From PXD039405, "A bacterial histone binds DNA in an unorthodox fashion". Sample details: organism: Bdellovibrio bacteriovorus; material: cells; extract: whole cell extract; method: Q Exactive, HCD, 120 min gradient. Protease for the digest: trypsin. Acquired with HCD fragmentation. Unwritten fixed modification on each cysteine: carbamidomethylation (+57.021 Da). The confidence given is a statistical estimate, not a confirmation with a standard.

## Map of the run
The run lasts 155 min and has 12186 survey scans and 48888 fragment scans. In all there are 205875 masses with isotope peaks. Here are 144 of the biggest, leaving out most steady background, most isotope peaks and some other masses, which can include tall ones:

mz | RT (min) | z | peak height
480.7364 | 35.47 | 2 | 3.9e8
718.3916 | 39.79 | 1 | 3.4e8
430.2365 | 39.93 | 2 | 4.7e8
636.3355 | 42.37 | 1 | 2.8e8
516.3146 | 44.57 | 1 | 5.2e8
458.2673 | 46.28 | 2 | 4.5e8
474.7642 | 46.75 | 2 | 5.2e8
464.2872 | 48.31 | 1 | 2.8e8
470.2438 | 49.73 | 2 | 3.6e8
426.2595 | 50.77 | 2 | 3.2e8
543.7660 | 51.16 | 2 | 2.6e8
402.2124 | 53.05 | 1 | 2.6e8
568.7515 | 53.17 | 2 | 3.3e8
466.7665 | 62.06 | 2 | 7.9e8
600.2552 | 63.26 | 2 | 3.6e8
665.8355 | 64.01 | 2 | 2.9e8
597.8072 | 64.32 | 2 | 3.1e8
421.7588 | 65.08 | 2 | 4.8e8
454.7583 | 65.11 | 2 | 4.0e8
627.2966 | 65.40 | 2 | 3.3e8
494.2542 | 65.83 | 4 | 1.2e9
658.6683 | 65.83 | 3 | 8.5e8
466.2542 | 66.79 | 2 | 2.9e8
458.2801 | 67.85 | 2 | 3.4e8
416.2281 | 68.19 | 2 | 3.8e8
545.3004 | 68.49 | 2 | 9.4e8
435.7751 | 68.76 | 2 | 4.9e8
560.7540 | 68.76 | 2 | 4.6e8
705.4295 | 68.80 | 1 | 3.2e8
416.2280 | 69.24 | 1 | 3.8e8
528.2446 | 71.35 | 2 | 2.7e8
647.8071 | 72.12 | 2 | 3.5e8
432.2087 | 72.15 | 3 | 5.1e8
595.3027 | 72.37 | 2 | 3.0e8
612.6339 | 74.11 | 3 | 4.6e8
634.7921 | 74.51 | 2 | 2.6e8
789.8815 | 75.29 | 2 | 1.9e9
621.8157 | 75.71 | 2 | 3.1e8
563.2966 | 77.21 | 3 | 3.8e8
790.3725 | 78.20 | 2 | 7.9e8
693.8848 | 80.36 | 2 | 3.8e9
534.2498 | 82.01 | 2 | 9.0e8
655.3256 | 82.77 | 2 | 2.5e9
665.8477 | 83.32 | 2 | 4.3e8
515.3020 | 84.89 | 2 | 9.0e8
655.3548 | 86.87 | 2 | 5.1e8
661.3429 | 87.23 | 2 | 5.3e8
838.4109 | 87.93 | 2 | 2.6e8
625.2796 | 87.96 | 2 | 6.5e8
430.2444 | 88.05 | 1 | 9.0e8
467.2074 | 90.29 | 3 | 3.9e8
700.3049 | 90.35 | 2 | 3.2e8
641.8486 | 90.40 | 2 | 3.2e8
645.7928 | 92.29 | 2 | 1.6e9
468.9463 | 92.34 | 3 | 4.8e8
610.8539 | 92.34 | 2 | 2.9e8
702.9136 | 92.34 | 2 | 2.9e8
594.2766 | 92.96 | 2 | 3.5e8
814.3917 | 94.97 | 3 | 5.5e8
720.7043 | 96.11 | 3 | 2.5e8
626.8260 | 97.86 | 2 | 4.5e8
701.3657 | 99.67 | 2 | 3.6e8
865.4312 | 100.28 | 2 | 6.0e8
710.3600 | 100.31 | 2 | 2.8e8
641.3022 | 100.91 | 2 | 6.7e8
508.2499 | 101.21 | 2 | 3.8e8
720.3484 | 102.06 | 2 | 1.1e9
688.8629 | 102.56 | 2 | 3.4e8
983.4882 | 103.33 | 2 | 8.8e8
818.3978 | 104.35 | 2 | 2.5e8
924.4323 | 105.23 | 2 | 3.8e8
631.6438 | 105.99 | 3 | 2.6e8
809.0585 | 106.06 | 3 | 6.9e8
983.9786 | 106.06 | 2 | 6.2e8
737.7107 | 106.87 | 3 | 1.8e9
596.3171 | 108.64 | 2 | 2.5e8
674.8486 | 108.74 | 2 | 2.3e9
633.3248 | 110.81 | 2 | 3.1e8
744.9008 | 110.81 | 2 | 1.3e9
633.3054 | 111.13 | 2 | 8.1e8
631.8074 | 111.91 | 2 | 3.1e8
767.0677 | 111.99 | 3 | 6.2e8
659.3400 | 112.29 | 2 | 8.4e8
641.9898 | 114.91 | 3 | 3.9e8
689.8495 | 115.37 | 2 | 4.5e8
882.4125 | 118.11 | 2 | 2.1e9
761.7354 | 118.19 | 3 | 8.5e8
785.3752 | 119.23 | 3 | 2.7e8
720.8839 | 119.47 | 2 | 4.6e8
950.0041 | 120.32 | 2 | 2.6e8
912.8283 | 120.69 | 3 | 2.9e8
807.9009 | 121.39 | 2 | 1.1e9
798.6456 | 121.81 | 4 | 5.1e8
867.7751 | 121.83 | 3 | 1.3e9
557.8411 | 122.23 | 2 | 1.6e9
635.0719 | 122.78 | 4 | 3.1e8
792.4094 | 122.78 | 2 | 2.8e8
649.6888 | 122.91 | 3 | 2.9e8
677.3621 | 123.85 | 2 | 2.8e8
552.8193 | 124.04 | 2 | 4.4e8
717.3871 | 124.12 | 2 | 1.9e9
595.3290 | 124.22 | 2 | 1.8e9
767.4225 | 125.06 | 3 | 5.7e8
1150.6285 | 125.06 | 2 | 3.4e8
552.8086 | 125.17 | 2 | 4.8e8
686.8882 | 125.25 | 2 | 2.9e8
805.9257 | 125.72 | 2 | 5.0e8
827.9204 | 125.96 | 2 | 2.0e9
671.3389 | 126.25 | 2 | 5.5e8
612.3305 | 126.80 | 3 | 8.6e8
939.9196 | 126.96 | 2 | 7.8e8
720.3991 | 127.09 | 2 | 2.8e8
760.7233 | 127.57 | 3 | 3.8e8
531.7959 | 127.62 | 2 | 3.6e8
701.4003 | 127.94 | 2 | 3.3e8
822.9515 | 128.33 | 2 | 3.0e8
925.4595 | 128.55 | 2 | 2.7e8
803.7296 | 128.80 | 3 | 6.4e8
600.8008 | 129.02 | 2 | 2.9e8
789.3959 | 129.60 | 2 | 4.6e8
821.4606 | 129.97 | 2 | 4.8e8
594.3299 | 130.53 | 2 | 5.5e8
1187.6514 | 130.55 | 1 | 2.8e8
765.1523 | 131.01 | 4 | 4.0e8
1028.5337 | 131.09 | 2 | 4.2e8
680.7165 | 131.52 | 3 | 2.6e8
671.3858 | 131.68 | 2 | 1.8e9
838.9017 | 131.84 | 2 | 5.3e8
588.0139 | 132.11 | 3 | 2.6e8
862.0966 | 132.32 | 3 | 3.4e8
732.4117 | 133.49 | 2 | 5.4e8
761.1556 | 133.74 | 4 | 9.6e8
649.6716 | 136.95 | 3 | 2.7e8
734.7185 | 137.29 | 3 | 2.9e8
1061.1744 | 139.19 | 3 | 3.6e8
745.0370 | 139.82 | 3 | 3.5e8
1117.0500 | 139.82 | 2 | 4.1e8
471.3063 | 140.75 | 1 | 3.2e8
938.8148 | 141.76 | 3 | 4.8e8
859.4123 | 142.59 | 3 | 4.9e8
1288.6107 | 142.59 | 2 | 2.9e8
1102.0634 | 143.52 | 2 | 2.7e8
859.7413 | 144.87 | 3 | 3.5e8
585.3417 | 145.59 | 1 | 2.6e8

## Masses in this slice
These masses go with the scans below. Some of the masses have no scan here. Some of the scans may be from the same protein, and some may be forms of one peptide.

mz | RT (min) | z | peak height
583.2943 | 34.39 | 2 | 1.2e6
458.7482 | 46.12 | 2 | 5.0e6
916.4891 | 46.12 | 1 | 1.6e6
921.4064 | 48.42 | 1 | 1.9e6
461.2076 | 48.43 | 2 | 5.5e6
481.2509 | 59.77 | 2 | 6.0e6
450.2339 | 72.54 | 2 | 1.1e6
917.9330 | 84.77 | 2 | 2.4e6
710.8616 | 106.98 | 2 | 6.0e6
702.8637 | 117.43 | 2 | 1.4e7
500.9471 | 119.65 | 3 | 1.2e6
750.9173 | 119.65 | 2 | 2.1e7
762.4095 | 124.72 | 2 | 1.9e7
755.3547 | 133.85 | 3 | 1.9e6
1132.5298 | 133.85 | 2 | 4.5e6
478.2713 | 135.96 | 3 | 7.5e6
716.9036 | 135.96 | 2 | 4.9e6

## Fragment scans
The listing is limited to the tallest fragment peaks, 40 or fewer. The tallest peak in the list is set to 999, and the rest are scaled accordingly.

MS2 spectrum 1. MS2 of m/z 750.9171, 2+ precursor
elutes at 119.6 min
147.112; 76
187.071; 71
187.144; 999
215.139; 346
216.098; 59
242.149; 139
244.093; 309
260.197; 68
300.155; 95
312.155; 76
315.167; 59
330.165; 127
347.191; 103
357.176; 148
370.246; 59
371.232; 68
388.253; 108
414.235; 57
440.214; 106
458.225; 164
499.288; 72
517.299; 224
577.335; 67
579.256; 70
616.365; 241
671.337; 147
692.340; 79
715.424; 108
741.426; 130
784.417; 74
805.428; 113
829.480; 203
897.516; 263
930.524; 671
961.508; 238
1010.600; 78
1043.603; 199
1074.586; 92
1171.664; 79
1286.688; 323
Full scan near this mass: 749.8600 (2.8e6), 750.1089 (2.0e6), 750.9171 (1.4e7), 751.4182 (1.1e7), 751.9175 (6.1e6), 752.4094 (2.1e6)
Candidate peptides: {"TIDQITNVVEQIK": "99%"}
From: Thymidylate synthase (thyA, Q6MID2)
Peaks accounted for:
147.112 y1
187.144 a2
215.139 b2
216.098 int. TN
242.149 int. QI
244.093 int. DQ
260.197 y2
312.155 b3-H2O
315.167 int. TNV
330.165 b3
357.176 int. IDQ
370.246 y3-H2O
371.232 y3-NH3
388.253 y3
414.235 int. TNVV
440.214 b4-H2O
458.225 b4
499.288 y4-H2O
517.299 y4
577.335 y10-H2O²⁺
616.365 y5
715.424 y6
829.480 y7
930.524 y8
1043.603 y9
1171.664 y10
1286.688 y11
Probably mixed in: GELQLGVLIEQM(ox)R, charge 2, m/z 751.40; its peaks: b2 187.071, b3 300.155, y4 579.256, y5 692.340, y8 961.508

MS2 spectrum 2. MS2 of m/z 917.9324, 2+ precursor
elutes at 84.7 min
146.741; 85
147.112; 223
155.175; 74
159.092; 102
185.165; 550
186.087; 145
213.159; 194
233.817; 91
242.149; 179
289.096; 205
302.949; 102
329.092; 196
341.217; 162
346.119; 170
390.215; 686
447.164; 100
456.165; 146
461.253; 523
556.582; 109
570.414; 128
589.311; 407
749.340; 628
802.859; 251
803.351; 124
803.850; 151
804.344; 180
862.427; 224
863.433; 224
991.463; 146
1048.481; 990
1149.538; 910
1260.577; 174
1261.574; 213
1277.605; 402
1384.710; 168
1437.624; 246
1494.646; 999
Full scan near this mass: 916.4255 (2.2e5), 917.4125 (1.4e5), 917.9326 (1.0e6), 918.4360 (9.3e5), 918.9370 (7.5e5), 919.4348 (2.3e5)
Candidate peptides: {"VLQGCQTGELCQAGWK": "99%"}
From: Thioredoxin peroxidase (Bd3525, Q6MHL7)
Peaks accounted for:
147.112 y1
159.092 immonium W
185.165 a2
186.087 int. QG
213.159 b2
242.149 int. LQ
289.096 int. CQ
341.217 b3
346.119 int. QGC
390.215 y3
447.164 int. GCQT
461.253 y4
589.311 y5
749.340 y6
802.859 y14-H2O²⁺
803.351 y14-NH3²⁺
803.850 y14-NH3²⁺ 13C
862.427 y7
863.433 y7 13C
991.463 y8
1048.481 y9
1149.538 y10
1260.577 y11-NH3
1261.574 y11-NH3 13C
1277.605 y11
1437.624 y12
1494.646 y13

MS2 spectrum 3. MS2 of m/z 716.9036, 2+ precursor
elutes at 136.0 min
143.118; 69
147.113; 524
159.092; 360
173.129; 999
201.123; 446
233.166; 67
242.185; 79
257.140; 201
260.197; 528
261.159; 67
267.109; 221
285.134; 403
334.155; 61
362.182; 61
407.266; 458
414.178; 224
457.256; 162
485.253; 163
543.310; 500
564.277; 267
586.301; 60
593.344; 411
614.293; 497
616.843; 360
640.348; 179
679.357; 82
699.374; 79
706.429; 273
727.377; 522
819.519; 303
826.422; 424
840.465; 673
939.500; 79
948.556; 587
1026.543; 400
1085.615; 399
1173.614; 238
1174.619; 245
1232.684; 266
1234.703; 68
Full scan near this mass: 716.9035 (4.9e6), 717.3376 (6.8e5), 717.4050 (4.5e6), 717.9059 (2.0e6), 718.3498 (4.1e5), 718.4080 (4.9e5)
Candidate peptides: {"SIFHELLWFLK": "99%"}
From: Thymidylate synthase (thyA, Q6MID2)
Peaks accounted for:
147.113 y1
159.092 immonium W
173.129 a2
201.123 b2
233.166 int. IF-CO
242.185 y2-H2O
257.140 int. FH-CO
260.197 y2
261.159 int. IF
267.109 int. HE
285.134 int. FH
334.155 int. WF
407.266 y3
414.178 int. FHE
457.256 a4
485.253 b4
543.310 y8²⁺
586.301 a5
593.344 y4
614.293 b5
616.843 y9²⁺
706.429 y5
727.377 b6
819.519 y6
840.465 b7
948.556 y7
1026.543 b8
1085.615 y8
1173.614 b9
1174.619 b9 13C
1232.684 y9

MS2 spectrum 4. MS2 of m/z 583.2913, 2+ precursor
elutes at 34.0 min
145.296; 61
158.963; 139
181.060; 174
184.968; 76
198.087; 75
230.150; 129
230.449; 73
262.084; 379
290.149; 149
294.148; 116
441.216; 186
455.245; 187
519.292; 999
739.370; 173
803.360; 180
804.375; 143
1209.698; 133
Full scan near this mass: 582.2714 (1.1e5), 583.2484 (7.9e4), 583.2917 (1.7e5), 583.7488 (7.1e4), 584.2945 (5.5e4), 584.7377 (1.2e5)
Candidate peptides: no reliable match

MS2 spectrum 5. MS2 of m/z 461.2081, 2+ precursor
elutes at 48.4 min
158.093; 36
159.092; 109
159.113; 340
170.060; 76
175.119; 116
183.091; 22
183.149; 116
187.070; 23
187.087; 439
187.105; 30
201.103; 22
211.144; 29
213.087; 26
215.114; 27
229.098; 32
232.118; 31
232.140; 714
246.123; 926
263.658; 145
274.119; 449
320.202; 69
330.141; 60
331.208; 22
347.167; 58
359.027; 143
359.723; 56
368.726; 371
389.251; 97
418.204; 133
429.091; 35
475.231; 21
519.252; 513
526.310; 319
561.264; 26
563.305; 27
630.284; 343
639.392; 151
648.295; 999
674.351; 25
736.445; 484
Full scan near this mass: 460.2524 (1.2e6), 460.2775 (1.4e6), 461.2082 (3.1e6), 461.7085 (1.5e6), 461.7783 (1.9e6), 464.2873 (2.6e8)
Candidate peptides: {"SWETADGR": "99%"}
From: Thymidylate synthase (thyA, Q6MID2)
Peaks accounted for:
158.093 y1-NH3
159.092 immonium W
175.119 y1
187.070 int. AD
215.114 y2-NH3
232.140 y2
246.123 a2
274.119 b2
330.141 y3-NH3
347.167 y3
418.204 y4
519.252 y5
630.284 y6-H2O
648.295 y6
Probably mixed in: SVPLHTLR, charge 2, m/z 461.78; its peaks: y3 389.251, y4 526.310, y5 639.392, y6 736.445

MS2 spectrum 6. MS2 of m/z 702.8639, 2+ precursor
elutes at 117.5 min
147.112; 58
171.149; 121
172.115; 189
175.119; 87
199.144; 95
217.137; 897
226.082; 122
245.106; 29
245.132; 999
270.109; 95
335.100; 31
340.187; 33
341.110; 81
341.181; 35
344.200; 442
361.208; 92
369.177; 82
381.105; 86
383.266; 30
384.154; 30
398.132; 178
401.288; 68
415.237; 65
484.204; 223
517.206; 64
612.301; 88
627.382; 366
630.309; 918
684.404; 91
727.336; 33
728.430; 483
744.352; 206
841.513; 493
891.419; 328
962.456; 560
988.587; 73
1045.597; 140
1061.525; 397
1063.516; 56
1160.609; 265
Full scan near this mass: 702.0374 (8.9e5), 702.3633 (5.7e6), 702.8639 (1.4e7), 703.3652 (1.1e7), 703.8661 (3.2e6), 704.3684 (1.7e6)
Candidate peptides: {"MLVVAFNPGDVDK": "99%"}
From: Thymidylate synthase (thyA, Q6MID2)
Peaks accounted for:
147.112 y1
171.149 int. VV-CO
199.144 int. VV
217.137 a2
245.132 b2
270.109 int. PGD
344.200 b3
361.208 y3
369.177 int. PGDV
383.266 int. LVVA
384.154 int. NPGD
484.204 int. PGDVD
612.301 y6-H2O
630.309 y6
744.352 y7
891.419 y8
962.456 y9
1061.525 y10

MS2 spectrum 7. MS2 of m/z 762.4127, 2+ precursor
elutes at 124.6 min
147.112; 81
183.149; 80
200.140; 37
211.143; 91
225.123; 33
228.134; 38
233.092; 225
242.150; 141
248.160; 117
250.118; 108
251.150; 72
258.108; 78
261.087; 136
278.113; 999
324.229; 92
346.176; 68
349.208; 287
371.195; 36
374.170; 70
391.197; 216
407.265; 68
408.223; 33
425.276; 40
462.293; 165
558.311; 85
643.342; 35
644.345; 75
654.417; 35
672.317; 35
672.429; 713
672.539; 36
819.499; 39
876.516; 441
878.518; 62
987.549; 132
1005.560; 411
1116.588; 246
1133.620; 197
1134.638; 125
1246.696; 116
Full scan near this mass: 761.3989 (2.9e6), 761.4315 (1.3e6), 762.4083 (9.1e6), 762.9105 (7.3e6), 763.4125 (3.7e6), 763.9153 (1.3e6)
Candidate peptides: {"YNLQEGFPLLTTK": "99%"}
From: Thymidylate synthase (thyA, Q6MID2)
Peaks accounted for:
147.112 y1
183.149 int. PL-CO
200.140 int. NL-CO
211.143 int. PL
228.134 int. NL
242.150 int. LQ
248.160 y2
250.118 a2
258.108 int. QE
261.087 b2-NH3
278.113 b2
324.229 int. PLL
349.208 y3
371.195 int. LQE
374.170 b3-NH3
391.197 b3
425.276 int. PLLT
462.293 y4
558.311 y10-H2O²⁺
654.417 y6-H2O
672.429 y6
819.499 y7
876.516 y8
987.549 y9-H2O
1005.560 y9
1116.588 y10-NH3
1133.620 y10
1246.696 y11

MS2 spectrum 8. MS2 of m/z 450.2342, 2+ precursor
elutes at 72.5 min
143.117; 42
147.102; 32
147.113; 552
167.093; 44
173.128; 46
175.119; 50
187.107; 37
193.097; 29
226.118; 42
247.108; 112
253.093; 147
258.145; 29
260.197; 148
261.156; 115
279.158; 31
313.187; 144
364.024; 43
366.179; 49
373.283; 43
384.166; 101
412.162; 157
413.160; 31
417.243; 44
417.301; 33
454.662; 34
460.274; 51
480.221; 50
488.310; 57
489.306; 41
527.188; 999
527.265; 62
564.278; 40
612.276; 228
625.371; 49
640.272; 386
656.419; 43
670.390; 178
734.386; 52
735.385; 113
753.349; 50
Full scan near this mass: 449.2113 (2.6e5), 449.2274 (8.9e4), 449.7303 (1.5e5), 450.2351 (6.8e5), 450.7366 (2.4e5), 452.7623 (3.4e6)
Candidate peptides: {"(pyro)-QYHDLIK": "99%"}
From: Thymidylate synthase (thyA, Q6MID2)
Peaks accounted for:
147.113 y1
247.108 a2
253.093 int. HD
260.197 y2
313.187 y5²⁺
366.179 int. HDL
373.283 y3
384.166 a3
412.162 b3
488.310 y4
527.188 b4
612.276 a5
625.371 y5
640.272 b5
753.349 b6

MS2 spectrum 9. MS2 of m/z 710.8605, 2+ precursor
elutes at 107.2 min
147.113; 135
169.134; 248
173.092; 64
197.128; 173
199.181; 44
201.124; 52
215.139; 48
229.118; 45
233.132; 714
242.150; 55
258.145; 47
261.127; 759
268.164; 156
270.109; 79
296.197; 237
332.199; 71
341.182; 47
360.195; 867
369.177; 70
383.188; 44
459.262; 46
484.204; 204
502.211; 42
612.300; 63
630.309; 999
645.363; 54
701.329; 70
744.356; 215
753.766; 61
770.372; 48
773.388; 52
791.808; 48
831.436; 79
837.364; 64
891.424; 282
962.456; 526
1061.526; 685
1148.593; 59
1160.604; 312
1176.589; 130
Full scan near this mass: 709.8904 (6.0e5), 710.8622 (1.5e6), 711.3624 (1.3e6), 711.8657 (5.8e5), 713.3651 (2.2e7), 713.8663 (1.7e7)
Compared with scan 6, this peptide measures about 15.99 Da heavier. Shared peaks include scan 6's y1, y6, y7, y8, y9 and y10. Shifted by that mass: scan 6's b2 to 261.127, b3 to 360.195.
Candidate peptides: {"M(ox)LVVAFNPGDVDK": "99%"}
From: Thymidylate synthase (thyA, Q6MID2)
Peaks accounted for:
147.113 y1
197.128 b2-CH4SO
233.132 a2
261.127 b2
270.109 int. PGD
296.197 b3-CH4SO
332.199 a3
360.195 b3
369.177 int. PGDV
459.262 b4
484.204 int. PGDVD
612.300 y6-H2O
630.309 y6
744.356 y7
891.424 y8
962.456 y9
1061.526 y10
1160.604 y11

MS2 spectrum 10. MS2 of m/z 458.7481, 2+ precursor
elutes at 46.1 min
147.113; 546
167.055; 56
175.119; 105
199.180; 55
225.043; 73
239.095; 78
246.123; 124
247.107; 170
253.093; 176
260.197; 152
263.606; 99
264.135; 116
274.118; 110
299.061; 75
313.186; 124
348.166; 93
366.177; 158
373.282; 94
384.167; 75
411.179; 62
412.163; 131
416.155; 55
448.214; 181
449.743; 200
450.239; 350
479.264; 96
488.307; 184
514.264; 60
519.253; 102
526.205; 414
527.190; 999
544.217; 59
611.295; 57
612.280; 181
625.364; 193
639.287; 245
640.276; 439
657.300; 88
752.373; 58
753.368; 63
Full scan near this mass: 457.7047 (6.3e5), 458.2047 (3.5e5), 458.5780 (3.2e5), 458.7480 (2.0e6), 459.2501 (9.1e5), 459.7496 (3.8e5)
Relative to scan 8, the neutral mass is about 17.03 Da heavier. Recurring here: scan 8's y1, y2, y3, y4, y5 and y5²⁺. Moved by the same mass: that scan's b4 to 544.217, b5 to 657.300.
Candidate peptides: {"QYHDLIK": "99%"}
From: Thymidylate synthase (thyA, Q6MID2)
Peaks accounted for:
147.113 y1
253.093 int. HD
260.197 y2
263.606 b4-H2O²⁺
264.135 a2
274.118 b2-H2O
313.186 y5²⁺
366.177 int. HDL
373.282 y3
411.179 b3-H2O
412.163 b3-NH3
416.155 int. YHD
449.743 precursor-H2O²⁺
450.239 precursor-NH3²⁺
479.264 int. HDLI
488.307 y4
526.205 b4-H2O
527.190 b4-NH3
544.217 b4
625.364 y5
639.287 b5-H2O
640.276 b5-NH3
657.300 b5
752.373 b6-H2O

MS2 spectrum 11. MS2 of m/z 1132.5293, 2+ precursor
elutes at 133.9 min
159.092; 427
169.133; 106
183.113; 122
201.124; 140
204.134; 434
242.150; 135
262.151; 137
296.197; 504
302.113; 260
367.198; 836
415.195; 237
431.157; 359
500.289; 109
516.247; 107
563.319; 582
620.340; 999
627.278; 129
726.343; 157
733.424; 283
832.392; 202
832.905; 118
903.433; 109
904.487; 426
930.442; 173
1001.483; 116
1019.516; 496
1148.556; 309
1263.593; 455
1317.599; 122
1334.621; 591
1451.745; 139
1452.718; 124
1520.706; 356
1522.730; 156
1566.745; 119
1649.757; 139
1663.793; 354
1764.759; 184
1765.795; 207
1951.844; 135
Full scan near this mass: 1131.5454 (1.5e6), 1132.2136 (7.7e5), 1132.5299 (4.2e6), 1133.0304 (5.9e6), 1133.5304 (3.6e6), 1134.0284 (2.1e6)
Candidate peptides: {"VTIWDEWADEN(deam)GNLGPVYGK": "99%"}
From: Thymidylate synthase (thyA, Q6MID2)
Peaks accounted for:
159.092 immonium W
183.113 b2-H2O
201.124 b2
204.134 y2
296.197 b3-H2O
302.113 int. WD
367.198 y3
415.195 int. IWD
431.157 int. WDE
500.289 b4
516.247 int. TIWD
563.319 y5
620.340 y6
726.343 b6-H2O
733.424 y7
904.487 y9
930.442 b7
1001.483 b8
1019.516 y10
1148.556 y11
1263.593 y12
1317.599 y13-NH3
1334.621 y13
1520.706 y14
1649.757 y15
1764.759 y16

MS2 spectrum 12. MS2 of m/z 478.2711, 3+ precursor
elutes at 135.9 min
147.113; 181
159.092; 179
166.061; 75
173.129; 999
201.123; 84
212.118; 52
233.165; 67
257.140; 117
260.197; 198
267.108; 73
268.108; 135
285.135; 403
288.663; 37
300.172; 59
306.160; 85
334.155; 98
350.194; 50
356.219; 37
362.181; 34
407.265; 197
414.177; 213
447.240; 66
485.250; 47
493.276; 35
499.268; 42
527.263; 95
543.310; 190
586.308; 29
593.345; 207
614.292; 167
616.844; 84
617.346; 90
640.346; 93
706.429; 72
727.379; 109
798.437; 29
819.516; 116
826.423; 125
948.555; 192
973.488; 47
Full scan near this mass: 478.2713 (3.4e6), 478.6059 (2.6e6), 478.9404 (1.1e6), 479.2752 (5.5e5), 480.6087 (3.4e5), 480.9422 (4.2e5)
The same neutral mass as scan 3, at another charge and at about the same time. The peaks in common include that scan's y2, y3, y4, y5, y6, y7, y8²⁺ and y9²⁺.
Candidate peptides: {"SIFHELLWFLK": "99%"}
From: Thymidylate synthase (thyA, Q6MID2)
Peaks accounted for:
147.113 y1
159.092 immonium W
173.129 a2
201.123 b2
257.140 int. FH-CO
260.197 y2
267.108 int. HE
285.135 int. FH
288.663 y4-NH3²⁺
300.172 int. LW
306.160 int. WF-CO
334.155 int. WF
356.219 int. ELL
407.265 y3
414.177 int. FHE
447.240 int. LWF
485.250 b4
493.276 int. HELL
527.263 int. IFHE
543.310 y8²⁺
593.345 y4
614.292 b5
616.844 y9²⁺
617.346 y9²⁺ 13C
706.429 y5
727.379 b6
819.516 y6
948.555 y7

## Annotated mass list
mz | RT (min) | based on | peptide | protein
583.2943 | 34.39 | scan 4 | unknown | -
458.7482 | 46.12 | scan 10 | QYHDLIK | thyA
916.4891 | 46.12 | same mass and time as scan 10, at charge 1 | QYHDLIK | thyA
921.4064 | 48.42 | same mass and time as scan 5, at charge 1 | SWETADGR | thyA
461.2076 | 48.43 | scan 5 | SWETADGR | thyA
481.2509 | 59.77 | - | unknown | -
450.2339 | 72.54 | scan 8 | (pyro)-QYHDLIK | thyA
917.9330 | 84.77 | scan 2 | VLQGCQTGELCQAGWK | Thioredoxin peroxidase (Q6MHL7)
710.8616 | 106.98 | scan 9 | M(ox)LVVAFNPGDVDK | thyA
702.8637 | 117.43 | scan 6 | MLVVAFNPGDVDK | thyA
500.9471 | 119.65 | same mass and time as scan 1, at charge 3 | TIDQITNVVEQIK | thyA
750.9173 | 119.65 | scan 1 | TIDQITNVVEQIK | thyA
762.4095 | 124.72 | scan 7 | YNLQEGFPLLTTK | thyA
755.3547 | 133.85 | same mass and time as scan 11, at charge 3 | VTIWDEWADEN(deam)GNLGPVYGK | thyA
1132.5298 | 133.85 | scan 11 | VTIWDEWADEN(deam)GNLGPVYGK | thyA
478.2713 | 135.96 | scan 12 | SIFHELLWFLK | thyA
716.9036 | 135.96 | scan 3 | SIFHELLWFLK | thyA

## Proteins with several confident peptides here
- Scans 1, 3, 5, 6, 7, 8, 9, 10, 11 and 12: 7 peptides of Thymidylate synthase (thyA, Q6MID2). These scans cover residues 3-9, 36-48, 54-64, 77-96, 100-120 and 128-140 of its 264 residues.